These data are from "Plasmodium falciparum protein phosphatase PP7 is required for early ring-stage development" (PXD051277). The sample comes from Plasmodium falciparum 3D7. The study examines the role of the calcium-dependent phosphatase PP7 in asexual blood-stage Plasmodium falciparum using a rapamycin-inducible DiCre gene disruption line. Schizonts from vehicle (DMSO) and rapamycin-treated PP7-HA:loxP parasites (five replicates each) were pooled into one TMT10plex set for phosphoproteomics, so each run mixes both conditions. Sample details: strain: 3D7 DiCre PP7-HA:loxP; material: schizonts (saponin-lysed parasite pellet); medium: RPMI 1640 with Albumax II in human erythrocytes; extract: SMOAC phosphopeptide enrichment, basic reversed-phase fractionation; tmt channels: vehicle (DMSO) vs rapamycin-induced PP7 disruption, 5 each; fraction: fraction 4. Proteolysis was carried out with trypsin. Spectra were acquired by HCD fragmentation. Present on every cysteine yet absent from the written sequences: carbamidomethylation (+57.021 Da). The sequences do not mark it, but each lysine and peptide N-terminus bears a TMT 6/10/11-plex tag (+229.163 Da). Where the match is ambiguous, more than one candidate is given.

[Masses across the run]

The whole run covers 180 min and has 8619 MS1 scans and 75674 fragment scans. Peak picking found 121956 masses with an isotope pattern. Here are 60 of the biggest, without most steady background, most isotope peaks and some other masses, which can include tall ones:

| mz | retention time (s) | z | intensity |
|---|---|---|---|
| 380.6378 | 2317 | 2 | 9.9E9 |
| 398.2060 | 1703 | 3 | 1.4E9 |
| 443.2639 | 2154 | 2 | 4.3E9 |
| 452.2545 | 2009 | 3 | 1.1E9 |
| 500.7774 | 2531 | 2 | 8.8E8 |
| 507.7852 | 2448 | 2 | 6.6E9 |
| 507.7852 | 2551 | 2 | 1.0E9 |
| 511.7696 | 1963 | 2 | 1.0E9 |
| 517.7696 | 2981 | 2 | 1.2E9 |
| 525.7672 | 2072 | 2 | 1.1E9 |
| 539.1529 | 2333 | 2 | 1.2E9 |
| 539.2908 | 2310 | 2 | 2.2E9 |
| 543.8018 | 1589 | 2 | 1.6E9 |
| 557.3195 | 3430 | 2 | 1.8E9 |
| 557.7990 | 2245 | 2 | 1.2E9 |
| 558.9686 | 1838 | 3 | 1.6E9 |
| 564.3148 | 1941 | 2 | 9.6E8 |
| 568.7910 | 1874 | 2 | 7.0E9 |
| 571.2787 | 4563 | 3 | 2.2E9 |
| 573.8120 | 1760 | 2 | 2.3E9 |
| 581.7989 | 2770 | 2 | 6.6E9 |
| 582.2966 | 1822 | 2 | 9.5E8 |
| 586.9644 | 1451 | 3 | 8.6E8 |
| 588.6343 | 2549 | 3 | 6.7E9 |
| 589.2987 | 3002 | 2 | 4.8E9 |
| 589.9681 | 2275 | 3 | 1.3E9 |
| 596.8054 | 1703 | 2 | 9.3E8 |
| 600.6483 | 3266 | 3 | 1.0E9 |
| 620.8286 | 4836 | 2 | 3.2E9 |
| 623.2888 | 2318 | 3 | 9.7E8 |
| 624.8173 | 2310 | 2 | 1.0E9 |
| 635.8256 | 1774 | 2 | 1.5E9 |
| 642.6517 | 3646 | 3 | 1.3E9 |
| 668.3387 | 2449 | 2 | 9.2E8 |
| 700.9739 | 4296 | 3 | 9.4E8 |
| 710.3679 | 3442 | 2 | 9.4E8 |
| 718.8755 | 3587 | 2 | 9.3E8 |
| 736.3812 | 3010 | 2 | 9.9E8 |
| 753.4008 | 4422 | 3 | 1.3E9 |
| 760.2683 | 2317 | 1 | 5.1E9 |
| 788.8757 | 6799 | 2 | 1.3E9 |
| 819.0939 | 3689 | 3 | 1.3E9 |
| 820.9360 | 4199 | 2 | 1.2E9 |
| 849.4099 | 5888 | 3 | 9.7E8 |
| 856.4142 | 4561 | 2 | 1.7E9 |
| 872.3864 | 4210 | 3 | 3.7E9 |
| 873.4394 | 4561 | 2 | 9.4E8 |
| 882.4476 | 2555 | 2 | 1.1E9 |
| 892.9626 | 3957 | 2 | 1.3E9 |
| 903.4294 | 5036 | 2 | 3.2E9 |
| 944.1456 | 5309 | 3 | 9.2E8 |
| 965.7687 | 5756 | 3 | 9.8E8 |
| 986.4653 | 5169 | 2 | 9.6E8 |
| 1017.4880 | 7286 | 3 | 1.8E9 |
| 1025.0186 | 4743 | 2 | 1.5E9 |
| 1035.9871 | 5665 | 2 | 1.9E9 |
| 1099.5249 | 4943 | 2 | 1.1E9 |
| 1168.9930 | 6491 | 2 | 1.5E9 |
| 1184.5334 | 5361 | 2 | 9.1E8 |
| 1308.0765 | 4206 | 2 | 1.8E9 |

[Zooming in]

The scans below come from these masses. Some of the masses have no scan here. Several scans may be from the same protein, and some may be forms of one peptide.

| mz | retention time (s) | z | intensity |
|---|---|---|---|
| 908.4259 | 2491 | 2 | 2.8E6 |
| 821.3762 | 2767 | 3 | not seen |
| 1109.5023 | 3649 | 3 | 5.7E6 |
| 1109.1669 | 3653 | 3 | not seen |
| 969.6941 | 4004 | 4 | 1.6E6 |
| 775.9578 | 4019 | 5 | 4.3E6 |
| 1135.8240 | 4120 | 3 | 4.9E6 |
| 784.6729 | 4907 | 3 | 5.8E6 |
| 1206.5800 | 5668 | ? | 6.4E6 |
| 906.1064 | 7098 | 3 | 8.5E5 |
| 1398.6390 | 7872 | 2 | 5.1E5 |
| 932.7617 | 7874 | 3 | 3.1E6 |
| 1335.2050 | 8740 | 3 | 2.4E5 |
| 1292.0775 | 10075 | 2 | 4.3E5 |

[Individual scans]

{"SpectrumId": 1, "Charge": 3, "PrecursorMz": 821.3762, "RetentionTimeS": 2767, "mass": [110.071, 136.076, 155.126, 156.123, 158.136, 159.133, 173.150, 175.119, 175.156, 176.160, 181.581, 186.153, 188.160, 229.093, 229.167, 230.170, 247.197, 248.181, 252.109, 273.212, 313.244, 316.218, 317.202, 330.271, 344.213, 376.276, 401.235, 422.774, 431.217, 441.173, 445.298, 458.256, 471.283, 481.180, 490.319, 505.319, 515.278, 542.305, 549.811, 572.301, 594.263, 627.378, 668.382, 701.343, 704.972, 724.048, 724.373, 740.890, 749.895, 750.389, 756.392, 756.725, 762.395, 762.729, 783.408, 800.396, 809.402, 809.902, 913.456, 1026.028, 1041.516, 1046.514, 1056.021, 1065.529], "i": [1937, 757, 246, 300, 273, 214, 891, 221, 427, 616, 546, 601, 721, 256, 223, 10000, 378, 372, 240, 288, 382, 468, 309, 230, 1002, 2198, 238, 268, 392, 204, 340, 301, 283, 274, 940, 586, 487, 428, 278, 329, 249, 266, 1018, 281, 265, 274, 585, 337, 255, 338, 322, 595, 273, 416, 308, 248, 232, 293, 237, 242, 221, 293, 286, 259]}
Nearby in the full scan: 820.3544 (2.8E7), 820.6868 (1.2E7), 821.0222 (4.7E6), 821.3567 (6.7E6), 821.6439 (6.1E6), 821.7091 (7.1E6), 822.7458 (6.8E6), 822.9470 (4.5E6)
Fragment matches: cleaved tag at 230.170, y1 at 376.276, y3 at 668.382, b1 at 344.213, imm Y at 136.076, y2 at 505.319, b3 at 515.278, a1 at 316.218, y4 at 783.408, b5-H3PO4 2+ at 471.283, b2 at 401.235
Call: NGNKS[+79.9663]SS[+79.9663]EQEDYEK
Assignment confidence: tentative, 50%
Alternative assignments: NGNKS[+79.9663]S[+79.9663]SEQEDYEK - tentative, 45%; NGNKSS[+79.9663]S[+79.9663]EQEDYEK - speculative, 5%
Too few site-determining ions to place the modification firmly.

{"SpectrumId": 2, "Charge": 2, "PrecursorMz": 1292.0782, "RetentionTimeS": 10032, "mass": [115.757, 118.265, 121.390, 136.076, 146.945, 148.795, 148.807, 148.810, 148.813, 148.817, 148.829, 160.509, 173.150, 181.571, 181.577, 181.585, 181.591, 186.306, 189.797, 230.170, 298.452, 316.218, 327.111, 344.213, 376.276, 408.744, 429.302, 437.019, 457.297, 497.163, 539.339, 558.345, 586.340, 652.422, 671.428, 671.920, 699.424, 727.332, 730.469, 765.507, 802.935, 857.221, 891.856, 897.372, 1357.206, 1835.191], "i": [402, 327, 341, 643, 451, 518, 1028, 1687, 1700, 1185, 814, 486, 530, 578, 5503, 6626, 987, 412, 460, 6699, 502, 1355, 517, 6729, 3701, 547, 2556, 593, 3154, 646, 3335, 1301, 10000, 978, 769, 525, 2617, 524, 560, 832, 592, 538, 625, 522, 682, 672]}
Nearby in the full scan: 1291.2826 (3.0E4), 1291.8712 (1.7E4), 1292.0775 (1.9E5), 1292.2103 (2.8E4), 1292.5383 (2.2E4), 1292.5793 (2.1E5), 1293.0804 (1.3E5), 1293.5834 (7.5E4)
Fragment matches: b3 at 586.340, b1 at 344.213, cleaved tag at 230.170, y1 at 376.276, y2 at 539.339, b2 at 457.297, b4 at 699.424, a2 at 429.302, a1 at 316.218, a3 at 558.345, y3 at 652.422, y4 at 765.507, a4 at 671.428, imm Y at 136.076
Call: NIELPS[+79.9663]Y[+79.9663]SS[+79.9663]NEDLIYK
Assignment confidence: speculative, 30%
Alternative assignments: NIELPS[+79.9663]YS[+79.9663]S[+79.9663]NEDLIYK - speculative, 25%; NIELPS[+79.9663]Y[+79.9663]S[+79.9663]SNEDLIYK - speculative, 25%; NIELPSY[+79.9663]S[+79.9663]S[+79.9663]NEDLIYK - speculative, 15%
Too few site-determining ions to place the modification firmly.

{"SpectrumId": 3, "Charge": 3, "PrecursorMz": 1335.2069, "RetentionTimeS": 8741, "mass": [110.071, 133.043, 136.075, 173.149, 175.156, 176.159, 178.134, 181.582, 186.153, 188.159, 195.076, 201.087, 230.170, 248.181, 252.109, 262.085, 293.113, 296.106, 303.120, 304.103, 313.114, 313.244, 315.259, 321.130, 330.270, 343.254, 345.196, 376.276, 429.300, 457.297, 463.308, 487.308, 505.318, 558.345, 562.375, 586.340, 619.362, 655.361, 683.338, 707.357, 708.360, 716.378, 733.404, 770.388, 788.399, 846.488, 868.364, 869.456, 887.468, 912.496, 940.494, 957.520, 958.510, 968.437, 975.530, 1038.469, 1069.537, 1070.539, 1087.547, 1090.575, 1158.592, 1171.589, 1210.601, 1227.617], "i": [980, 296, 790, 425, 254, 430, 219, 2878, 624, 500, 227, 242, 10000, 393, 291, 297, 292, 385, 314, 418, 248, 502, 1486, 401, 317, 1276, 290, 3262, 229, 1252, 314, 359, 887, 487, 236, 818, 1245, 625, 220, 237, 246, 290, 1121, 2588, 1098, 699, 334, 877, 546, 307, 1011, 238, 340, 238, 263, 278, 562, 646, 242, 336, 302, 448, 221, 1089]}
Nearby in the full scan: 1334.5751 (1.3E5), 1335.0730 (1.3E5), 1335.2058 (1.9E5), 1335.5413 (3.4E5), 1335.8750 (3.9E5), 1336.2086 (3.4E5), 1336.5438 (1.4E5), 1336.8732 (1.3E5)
Fragment matches: cleaved tag at 230.170, y1 at 376.276, b5-H3PO4 at 770.388, a1 at 315.259, b1 at 343.254, b2 at 457.297, y3 at 619.362, y4 at 733.404, b7-H3PO4 at 940.494, imm H at 110.071, y2 at 505.318, b6-H3PO4 at 869.456, b3 at 586.340, imm Y at 136.075, y5 at 846.488, b8-H3PO4 isotope at 1070.539, b4-H3PO4 at 655.361, b8-H3PO4 at 1069.537, a3 at 558.345, y2-H2O at 487.308, y6-NH3 at 958.510, b5 at 868.364, y8-H3PO4 at 1158.592, TC internal at 262.085, imm C(cam) at 133.043, YE internal at 293.113, NH internal at 252.109, y4-NH3 at 716.378, b7 at 1038.469, y6 at 975.530, AE internal at 201.087, y6-H2O at 957.520, a2 at 429.300
Call: INES[+79.9663]DVAETCYETDIIS[+79.9663]NHS[+79.9663]S[+79.9663]NELNNEK
Assignment confidence: speculative, 15%
Alternative assignments: INES[+79.9663]DVAET[+79.9663]CYETDIISNHS[+79.9663]S[+79.9663]NELNNEK - speculative, 10%; INES[+79.9663]DVAETCYET[+79.9663]DIISNHS[+79.9663]S[+79.9663]NELNNEK - speculative, 10%; INES[+79.9663]DVAET[+79.9663]CYETDIIS[+79.9663]NHSS[+79.9663]NELNNEK - speculative, 10%; none of these - tentative, 55%
Too few site-determining ions to place the modification firmly.

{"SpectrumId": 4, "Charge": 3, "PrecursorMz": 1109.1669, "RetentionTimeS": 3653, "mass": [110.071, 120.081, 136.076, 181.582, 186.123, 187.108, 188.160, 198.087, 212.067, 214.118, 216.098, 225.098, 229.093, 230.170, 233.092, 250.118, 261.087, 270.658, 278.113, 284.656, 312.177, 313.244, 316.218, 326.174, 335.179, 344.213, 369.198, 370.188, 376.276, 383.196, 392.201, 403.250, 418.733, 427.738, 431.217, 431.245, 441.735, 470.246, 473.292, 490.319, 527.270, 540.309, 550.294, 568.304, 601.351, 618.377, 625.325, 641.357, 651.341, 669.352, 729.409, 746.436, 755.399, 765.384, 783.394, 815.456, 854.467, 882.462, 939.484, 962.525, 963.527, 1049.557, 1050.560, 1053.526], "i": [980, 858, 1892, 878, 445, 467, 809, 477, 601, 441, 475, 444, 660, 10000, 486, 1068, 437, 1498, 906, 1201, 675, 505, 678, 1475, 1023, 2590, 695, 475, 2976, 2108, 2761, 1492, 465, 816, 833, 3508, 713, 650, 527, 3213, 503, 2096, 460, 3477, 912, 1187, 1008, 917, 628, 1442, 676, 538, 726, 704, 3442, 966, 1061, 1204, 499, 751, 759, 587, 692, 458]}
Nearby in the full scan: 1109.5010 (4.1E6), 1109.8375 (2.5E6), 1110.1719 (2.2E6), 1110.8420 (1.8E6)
Fragment matches: cleaved tag at 230.170, b2 at 431.245, b3 at 568.304, b5 at 783.394, y2 at 490.319, y1 at 376.276, b5 2+ at 392.201, b1 at 344.213, b5-H2O 2+ at 383.196, a3 at 540.309, imm Y at 136.076, a2 at 403.250, b4-H2O 2+ at 326.174, b4 at 669.352, b6 at 882.462, b3 2+ at 284.656, y3 at 618.377, NY-CO internal at 250.118, a6 at 854.467, b4 2+ at 335.179, imm H at 110.071, y5-H3PO4 at 815.456, a4 at 641.357, y3-NH3 at 601.351, NY internal at 278.113, imm F at 120.081, y6-H3PO4 isotope at 963.527, y6-H3PO4 at 962.525, a5 at 755.399, b6 2+ at 441.735, b5-H2O at 765.384, y7-H3PO4 isotope at 1050.560, a1 at 316.218, y4-NH3 at 729.409, NN internal at 229.093, b7 2+ at 470.246, b4-H2O at 651.341, y7-H3PO4 at 1049.557, y4 at 746.436, y2-NH3 at 473.292, b8 2+ at 527.270, b7 at 939.484, TN-H2O internal at 198.087, TN internal at 216.098, b3-H2O at 550.294, b8 at 1053.526, NV-CO internal at 186.123, SH internal at 225.098, NV internal at 214.118
Call: NSHTNVGNNNYDVNYDQSFS[+79.9663]QQNK
Assignment confidence: good, 95%

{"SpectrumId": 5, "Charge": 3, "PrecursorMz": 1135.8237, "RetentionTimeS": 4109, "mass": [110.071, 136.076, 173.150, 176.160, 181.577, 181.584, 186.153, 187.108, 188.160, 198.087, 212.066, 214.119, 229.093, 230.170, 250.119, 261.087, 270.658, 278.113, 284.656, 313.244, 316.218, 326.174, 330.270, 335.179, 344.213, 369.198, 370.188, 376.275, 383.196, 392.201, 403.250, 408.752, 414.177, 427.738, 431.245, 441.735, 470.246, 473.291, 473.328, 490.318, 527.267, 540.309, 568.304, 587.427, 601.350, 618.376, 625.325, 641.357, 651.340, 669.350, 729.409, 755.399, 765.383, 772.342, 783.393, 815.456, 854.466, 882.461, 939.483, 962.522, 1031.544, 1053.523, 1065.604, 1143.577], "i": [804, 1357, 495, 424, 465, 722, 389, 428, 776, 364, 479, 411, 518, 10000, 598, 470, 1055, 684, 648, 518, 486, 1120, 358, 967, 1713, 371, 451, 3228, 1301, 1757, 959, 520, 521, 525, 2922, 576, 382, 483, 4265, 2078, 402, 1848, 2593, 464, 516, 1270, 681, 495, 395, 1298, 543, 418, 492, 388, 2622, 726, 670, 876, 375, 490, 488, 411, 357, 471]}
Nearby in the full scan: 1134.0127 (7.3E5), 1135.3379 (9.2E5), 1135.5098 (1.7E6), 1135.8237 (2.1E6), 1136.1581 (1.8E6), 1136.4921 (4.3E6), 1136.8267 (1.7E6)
Against scan 4, this peptide measures about 79.97 Da heavier. Shared peaks include scan 4's b6 2+, b7, b7 2+, b8, b8 2+, y1, y2 and y3.
Fragment matches: cleaved tag at 230.170, y1 at 376.275, b2 at 431.245, b5 at 783.393, b3 at 568.304, y2 at 490.318, a3 at 540.309, b5 2+ at 392.201, b1 at 344.213, imm Y at 136.076, b5-H2O 2+ at 383.196, b4 at 669.350, y3 at 618.376, b4-H2O 2+ at 326.174, b4 2+ at 335.179, a2 at 403.250, b6 at 882.461, imm H at 110.071, y5-H3PO4 at 815.456, NY internal at 278.113, a6 at 854.466, b3 2+ at 284.656, NY-CO internal at 250.119, b6 2+ at 441.735, y4-NH3 at 729.409, NN internal at 229.093, y3-NH3 at 601.350, a4 at 641.357, b5-H2O at 765.383, y6-H3PO4 at 962.522, a1 at 316.218, y2-NH3 at 473.291, a5 at 755.399, NV internal at 214.119, b8 at 1053.523, b8 2+ at 527.267, b4-H2O at 651.340, b7 2+ at 470.246, b7 at 939.483
Call: NSHTNVGNNNY[+79.9663]DVNYDQSFS[+79.9663]QQNK
Assignment confidence: tentative, 50%
Alternative assignments: NSHTNVGNNNYDVNYDQS[+79.9663]FS[+79.9663]QQNK - speculative, 30%; NSHTNVGNNNYDVNY[+79.9663]DQSFS[+79.9663]QQNK - speculative, 15%
Too few site-determining ions to place the modification firmly.

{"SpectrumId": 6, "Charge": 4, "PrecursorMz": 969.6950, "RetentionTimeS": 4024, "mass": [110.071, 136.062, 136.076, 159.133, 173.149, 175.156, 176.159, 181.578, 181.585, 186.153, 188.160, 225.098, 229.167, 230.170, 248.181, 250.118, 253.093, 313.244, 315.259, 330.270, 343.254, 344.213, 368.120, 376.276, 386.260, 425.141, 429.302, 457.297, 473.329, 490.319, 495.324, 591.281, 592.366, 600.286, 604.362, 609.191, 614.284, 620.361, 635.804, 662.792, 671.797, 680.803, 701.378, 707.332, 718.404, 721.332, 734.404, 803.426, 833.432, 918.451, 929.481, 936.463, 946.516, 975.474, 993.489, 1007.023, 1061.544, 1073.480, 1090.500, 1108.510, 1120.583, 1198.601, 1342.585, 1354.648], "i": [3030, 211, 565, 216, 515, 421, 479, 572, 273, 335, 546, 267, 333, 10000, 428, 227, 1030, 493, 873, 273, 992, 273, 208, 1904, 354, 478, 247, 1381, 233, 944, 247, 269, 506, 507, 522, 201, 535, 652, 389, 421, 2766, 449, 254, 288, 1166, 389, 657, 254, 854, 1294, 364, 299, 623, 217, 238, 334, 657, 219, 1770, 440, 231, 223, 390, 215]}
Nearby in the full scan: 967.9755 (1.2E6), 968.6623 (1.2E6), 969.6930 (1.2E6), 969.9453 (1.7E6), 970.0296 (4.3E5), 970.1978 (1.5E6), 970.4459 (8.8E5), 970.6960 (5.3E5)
Fragment matches: cleaved tag at 230.170, imm H at 110.071, b10-H3PO4 2+ at 671.797, y1 at 376.276, b8-H3PO4 at 1090.500, b2 at 457.297, b6-H3PO4 at 918.451, y4 at 718.404, DH internal at 253.093, b1 at 343.254, y2 at 490.319, a1 at 315.259, y5 at 833.432, b4 at 734.404, y7 at 1061.544, b3 at 620.361, y6 at 946.516, imm Y at 136.076, b9-H3PO4 2+ at 614.284, y3 at 604.362, a3 at 592.366, DGDH internal at 425.141, b10-H3PO4 at 1342.585, b11-H3PO4 2+ at 721.332, y6-NH3 at 929.481, SH internal at 225.098, b5-H3PO4 at 803.426, y4-NH3 at 701.378, a2 at 429.302, HK internal at 495.324, y8 at 1198.601, b7-H3PO4 at 975.474, y10-H3PO4 at 1354.648, DHD internal at 368.120
Call: INYNS[+79.9663]DGDHDVVQHKYS[+79.9663]SHDIDNNNK
Assignment confidence: tentative, 45%
Alternative assignments: INYNS[+79.9663]DGDHDVVQHKYSS[+79.9663]HDIDNNNK - tentative, 40%; INYNS[+79.9663]DGDHDVVQHKY[+79.9663]SSHDIDNNNK - speculative, 10%
Too few site-determining ions to place the modification firmly.

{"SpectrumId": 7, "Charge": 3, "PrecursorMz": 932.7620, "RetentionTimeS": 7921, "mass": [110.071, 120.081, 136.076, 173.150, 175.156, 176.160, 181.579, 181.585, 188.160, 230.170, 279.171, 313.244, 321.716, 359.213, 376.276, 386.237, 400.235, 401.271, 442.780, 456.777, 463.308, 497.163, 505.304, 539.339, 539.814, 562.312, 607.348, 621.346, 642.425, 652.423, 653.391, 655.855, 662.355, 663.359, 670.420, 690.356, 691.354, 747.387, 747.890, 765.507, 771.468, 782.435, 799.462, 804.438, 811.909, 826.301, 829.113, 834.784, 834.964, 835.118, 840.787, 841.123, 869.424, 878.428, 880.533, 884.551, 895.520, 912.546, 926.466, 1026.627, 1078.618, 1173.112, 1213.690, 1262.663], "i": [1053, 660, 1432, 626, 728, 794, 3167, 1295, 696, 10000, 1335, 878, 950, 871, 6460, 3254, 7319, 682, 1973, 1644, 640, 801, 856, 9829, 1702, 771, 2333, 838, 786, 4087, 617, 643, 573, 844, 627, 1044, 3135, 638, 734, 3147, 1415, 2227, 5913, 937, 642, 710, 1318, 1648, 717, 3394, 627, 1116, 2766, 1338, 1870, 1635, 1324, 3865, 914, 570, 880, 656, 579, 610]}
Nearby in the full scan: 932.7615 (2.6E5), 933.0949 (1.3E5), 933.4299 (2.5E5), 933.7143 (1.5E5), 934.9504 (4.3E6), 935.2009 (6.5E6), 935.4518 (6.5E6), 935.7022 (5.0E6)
Fragment matches: cleaved tag at 230.170, y2 at 539.339, b5 2+ at 400.235, y1 at 376.276, b5 at 799.462, y3 at 652.423, b6 at 912.546, y4 at 765.507, b5-NH3 at 782.435, y5 at 880.533, b8-H3PO4 2+ at 539.814, b6 2+ at 456.777, a6 at 884.551, imm Y at 136.076, a5 at 771.468, b3 2+ at 279.171, b6-NH3 at 895.520, b8-H3PO4 at 1078.618, b7 2+ at 505.304, b9-H3PO4 2+ at 621.346, a4 at 642.425, y7 2+ at 562.312, b4 at 670.420, b4-NH3 at 653.391
Call: GRNIELPS[+79.9663]YS[+79.9663]S[+79.9663]NEDLIYK
Assignment confidence: good, 90%

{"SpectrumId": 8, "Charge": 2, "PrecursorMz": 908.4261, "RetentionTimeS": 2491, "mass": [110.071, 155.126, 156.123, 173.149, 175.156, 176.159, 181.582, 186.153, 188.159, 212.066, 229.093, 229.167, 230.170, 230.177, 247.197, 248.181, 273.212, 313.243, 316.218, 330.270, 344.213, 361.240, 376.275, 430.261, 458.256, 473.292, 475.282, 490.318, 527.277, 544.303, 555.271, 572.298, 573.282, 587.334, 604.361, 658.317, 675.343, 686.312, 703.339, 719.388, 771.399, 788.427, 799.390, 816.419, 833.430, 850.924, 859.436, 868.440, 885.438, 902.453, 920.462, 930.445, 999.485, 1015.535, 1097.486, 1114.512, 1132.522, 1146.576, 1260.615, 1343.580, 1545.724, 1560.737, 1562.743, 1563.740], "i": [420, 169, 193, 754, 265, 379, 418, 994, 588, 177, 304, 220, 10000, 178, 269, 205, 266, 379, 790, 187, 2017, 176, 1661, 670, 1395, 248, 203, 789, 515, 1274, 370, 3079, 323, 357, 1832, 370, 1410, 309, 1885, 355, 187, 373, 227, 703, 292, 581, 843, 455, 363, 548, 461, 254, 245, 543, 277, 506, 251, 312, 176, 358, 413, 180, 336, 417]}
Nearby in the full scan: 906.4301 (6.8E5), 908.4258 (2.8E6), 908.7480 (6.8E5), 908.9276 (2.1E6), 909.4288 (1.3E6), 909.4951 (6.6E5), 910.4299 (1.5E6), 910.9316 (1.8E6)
Fragment matches: cleaved tag at 230.170, b3 at 572.298, b1 at 344.213, b4 at 703.339, y3 at 604.361, y1 at 376.275, a4 at 675.343, b2 at 458.256, a3 at 544.303, precursor-H3PO4 2+ at 859.436, a1 at 316.218, y2 at 490.318, b5 at 816.419, a2 at 430.261, y6-H3PO4 at 902.453, y7-H3PO4 at 1015.535, b8-H3PO4 at 1114.512, a5 at 788.427, b3-NH3 at 555.271, b6-H3PO4 at 885.438, y3-NH3 at 587.334, y4 at 719.388, y8-H3PO4 at 1146.576, b4-NH3 at 686.312, NN internal at 229.093, y5 at 833.430, y2-NH3 at 473.292, b7-H3PO4 at 999.485, b5-NH3 at 799.390, y9-H3PO4 at 1260.615
Call: NNNMIS[+79.9663]NDNNK
Assignment confidence: firm, 99%

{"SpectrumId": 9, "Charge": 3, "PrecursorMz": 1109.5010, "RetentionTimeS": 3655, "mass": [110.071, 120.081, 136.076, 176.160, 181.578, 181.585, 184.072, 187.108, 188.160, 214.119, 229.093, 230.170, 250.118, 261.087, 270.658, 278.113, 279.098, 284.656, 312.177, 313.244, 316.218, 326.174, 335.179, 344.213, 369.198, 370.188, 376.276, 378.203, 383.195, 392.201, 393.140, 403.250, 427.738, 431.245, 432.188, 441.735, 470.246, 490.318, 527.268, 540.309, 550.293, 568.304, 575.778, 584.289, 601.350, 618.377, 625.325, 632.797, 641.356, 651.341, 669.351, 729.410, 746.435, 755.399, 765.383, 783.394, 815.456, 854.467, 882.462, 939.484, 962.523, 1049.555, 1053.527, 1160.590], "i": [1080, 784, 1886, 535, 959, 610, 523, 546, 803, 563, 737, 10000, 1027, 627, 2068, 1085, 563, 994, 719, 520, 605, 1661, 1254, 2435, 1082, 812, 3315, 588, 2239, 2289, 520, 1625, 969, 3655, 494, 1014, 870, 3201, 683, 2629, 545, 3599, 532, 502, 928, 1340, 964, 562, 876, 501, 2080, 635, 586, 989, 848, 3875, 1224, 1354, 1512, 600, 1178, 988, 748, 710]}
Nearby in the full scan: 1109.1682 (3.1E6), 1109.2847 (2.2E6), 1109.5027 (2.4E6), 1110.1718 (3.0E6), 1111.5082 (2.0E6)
Fragment matches: cleaved tag at 230.170, b5 at 783.394, b2 at 431.245, b3 at 568.304, y1 at 376.276, y2 at 490.318, a3 at 540.309, b1 at 344.213, b5 2+ at 392.201, b5-H2O 2+ at 383.195, b4 at 669.351, imm Y at 136.076, b4-H2O 2+ at 326.174, a2 at 403.250, b6 at 882.462, a6 at 854.467, y3 at 618.377, b4 2+ at 335.179, y5-H3PO4 at 815.456, y6-H3PO4 at 962.523, NY internal at 278.113, imm H at 110.071, NY-CO internal at 250.118, b6 2+ at 441.735, b3 2+ at 284.656, a5 at 755.399, y7-H3PO4 at 1049.555, y3-NH3 at 601.350, a4 at 641.356, b7 2+ at 470.246, b5-H2O at 765.383, imm F at 120.081, b8 at 1053.527, NN internal at 229.093, b8 2+ at 527.268, y4-NH3 at 729.410, a1 at 316.218, b7 at 939.484, y4 at 746.435, NV internal at 214.119, YD internal at 279.098, b10-NH3 2+ at 632.797, b3-H2O at 550.293, b9-NH3 2+ at 575.778, NYD internal at 393.140, b9 2+ at 584.289, b4-H2O at 651.341
Call: NSHTNVGNNNYDVNYDQSFS[+79.9663]QQNK isolated at M+1
Assignment confidence: firm, 98%

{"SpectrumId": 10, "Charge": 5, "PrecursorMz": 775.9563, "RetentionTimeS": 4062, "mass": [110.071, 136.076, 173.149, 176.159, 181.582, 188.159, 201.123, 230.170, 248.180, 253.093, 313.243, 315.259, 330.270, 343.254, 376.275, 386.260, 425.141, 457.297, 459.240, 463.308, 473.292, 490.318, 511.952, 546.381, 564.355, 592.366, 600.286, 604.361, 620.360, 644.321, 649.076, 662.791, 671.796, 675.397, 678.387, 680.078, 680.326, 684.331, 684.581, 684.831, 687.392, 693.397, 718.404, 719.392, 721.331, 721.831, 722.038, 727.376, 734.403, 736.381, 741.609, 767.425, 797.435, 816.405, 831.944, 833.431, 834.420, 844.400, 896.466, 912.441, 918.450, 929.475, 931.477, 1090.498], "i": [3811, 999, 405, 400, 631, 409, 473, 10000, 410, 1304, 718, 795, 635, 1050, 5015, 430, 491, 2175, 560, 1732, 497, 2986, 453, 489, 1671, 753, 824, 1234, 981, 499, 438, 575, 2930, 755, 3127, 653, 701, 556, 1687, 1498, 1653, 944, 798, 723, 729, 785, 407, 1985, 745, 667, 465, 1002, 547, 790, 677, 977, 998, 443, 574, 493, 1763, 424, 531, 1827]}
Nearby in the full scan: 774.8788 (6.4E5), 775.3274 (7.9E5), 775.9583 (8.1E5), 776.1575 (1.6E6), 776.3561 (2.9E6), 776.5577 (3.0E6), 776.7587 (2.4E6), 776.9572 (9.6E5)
Fragment matches: cleaved tag at 230.170, y1 at 376.275, imm H at 110.071, y2 at 490.318, b10-H3PO4 2+ at 671.796, b2 at 457.297, b8-H3PO4 at 1090.498, b6-H3PO4 at 918.450, DH internal at 253.093, y3 at 604.361, b1 at 343.254, imm Y at 136.076, b3 at 620.360, y5 at 833.431, y4 at 718.404, a1 at 315.259, y5-NH3 at 816.405, b11-H3PO4 2+ isotope at 721.831, a3 at 592.366, b4 at 734.403, b11-H3PO4 2+ at 721.331, y2-NH3 at 473.292, DGDH internal at 425.141
Call: INYNS[+79.9663]DGDHDVVQHKYS[+79.9663]SHDIDNNNK
Assignment confidence: tentative, 40%
Alternative assignments: INYNS[+79.9663]DGDHDVVQHKYSS[+79.9663]HDIDNNNK - speculative, 35%; INYNS[+79.9663]DGDHDVVQHKY[+79.9663]SSHDIDNNNK - speculative, 25%
Too few site-determining ions to place the modification firmly.

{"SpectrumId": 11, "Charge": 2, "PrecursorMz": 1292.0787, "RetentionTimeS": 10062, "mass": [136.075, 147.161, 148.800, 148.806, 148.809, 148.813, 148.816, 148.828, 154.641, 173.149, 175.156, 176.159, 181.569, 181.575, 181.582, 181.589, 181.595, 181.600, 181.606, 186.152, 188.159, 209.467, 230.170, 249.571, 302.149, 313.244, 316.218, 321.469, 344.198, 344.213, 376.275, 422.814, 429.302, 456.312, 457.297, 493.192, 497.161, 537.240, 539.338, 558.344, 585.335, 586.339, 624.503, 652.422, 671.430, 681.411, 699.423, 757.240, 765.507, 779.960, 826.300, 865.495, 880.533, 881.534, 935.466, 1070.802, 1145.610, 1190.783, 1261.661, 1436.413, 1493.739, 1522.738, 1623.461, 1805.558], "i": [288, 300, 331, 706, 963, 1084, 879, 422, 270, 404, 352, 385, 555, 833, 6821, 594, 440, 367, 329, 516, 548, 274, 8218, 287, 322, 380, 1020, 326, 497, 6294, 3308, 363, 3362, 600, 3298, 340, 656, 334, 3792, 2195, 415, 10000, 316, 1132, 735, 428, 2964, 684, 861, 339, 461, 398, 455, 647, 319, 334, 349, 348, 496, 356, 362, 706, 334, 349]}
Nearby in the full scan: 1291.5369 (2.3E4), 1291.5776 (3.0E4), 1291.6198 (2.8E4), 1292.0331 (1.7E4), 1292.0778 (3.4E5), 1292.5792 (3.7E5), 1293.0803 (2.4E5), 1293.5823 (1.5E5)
Fragment matches: b3 at 586.339, cleaved tag at 230.170, b1 at 344.213, y2 at 539.338, a2 at 429.302, y1 at 376.275, b2 at 457.297, b4 at 699.423, a3 at 558.344, y3 at 652.422, a1 at 316.218, y4 at 765.507, a4 at 671.430, y5 at 880.533, b4-H2O at 681.411, b6-H3PO4 at 865.495, imm Y at 136.075
Call: NIELPS[+79.9663]Y[+79.9663]SS[+79.9663]NEDLIYK
Assignment confidence: speculative, 30%
Alternative assignments: NIELPS[+79.9663]Y[+79.9663]S[+79.9663]SNEDLIYK - speculative, 25%; NIELPS[+79.9663]YS[+79.9663]S[+79.9663]NEDLIYK - speculative, 25%; NIELPSY[+79.9663]S[+79.9663]S[+79.9663]NEDLIYK - speculative, 15%
Too few site-determining ions to place the modification firmly.

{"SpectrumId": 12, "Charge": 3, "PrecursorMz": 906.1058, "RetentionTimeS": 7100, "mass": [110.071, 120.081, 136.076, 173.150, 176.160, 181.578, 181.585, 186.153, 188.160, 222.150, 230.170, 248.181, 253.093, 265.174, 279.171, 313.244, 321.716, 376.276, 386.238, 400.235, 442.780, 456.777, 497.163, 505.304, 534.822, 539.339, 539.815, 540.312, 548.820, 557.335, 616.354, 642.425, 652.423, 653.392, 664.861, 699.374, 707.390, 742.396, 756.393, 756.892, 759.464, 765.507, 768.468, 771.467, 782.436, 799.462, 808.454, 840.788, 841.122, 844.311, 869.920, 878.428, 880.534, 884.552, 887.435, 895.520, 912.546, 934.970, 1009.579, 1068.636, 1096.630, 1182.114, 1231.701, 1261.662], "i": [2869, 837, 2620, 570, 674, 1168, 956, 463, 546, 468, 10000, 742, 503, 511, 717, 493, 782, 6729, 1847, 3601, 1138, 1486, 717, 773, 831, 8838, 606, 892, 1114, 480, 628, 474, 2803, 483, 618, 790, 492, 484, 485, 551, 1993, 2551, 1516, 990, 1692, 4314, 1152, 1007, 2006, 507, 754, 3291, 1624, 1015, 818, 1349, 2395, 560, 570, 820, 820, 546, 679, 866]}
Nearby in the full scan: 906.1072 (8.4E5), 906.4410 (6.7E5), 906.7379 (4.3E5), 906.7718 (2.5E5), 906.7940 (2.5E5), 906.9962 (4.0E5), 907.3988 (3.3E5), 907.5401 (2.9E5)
Compared with scan 7, this peptide measures about 79.97 Da lighter. The peaks in common include that scan's b6, b6 2+, b7 2+, y1, y2, y3, y4 and y5.
Fragment matches: cleaved tag at 230.170, y2 at 539.339, y1 at 376.276, b5 at 799.462, b5 2+ at 400.235, y3 at 652.423, imm Y at 136.076, y4 at 765.507, b6 at 912.546, b5-NH3 at 782.436, y5 at 880.534, b6 2+ at 456.777, b6-NH3 at 895.520, b8 2+ at 548.820, a6 at 884.552, a5 at 771.467, b3-NH3 at 540.312, a8 at 1068.636, b8 at 1096.630, b7 2+ at 505.304, b3 2+ at 279.171, b10-H3PO4 2+ at 664.861, b8-H2O 2+ at 539.815, b4-NH3 at 653.392, b3 at 557.335, b2 2+ at 222.150
Call: GRNIELPSYS[+79.9663]S[+79.9663]NEDLIYK
Assignment confidence: fair, 80%
Alternative assignments: GRNIELPSY[+79.9663]S[+79.9663]SNEDLIYK - speculative, 5%; GRNIELPSY[+79.9663]SS[+79.9663]NEDLIYK - speculative, 5%; GRNIELPS[+79.9663]YSS[+79.9663]NEDLIYK - speculative, 5%
Too few site-determining ions to place the modification firmly.

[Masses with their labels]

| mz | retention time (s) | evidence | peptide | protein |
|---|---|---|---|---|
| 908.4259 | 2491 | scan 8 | NNNMIS[+79.9663]NDNNK | Uncharacterized protein (C0H4P4) |
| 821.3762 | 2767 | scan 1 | NGNKS[+79.9663]SS[+79.9663]EQEDYEK (site uncertain) | Uncharacterized protein (C0H4P4) |
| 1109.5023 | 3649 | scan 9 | NSHTNVGNNNYDVNYDQSFS[+79.9663]QQNK isolated at M+1 | Uncharacterized protein (C0H4P4) |
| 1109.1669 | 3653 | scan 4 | NSHTNVGNNNYDVNYDQSFS[+79.9663]QQNK | Uncharacterized protein (C0H4P4) |
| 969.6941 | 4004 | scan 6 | INYNS[+79.9663]DGDHDVVQHKYS[+79.9663]SHDIDNNNK (site uncertain) | Uncharacterized protein (C0H4P4) |
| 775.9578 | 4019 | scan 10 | INYNS[+79.9663]DGDHDVVQHKYS[+79.9663]SHDIDNNNK (site uncertain) | Uncharacterized protein (C0H4P4) |
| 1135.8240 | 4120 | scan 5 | NSHTNVGNNNY[+79.9663]DVNYDQSFS[+79.9663]QQNK (site uncertain) | Uncharacterized protein (C0H4P4) |
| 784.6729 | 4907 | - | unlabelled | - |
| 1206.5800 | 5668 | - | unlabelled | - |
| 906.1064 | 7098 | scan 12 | GRNIELPSYS[+79.9663]S[+79.9663]NEDLIYK (site uncertain) | Uncharacterized protein (C0H4P4) |
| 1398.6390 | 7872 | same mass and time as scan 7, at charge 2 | GRNIELPS[+79.9663]YS[+79.9663]S[+79.9663]NEDLIYK | Uncharacterized protein (C0H4P4) |
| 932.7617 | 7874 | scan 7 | GRNIELPS[+79.9663]YS[+79.9663]S[+79.9663]NEDLIYK | Uncharacterized protein (C0H4P4) |
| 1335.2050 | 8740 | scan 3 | INES[+79.9663]DVAETCYETDIIS[+79.9663]NHS[+79.9663]S[+79.9663]NELNNEK (only a guess) | Uncharacterized protein (C0H4P4), if the peptide is right |
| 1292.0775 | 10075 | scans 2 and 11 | NIELPS[+79.9663]Y[+79.9663]SS[+79.9663]NEDLIYK (site uncertain) | Uncharacterized protein (C0H4P4) |

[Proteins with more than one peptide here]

- Scans 1, 2, 4, 5, 6, 7, 8, 9, 10, 11 and 12: 6 peptides of Uncharacterized protein (PF3D7_0726400, C0H4P4). These scans cover residues 2144-2161, 2182-2192, 2488-2511, 2526-2539 and 3605-3630 of its 4944 residues. Scan 3 may belong here too.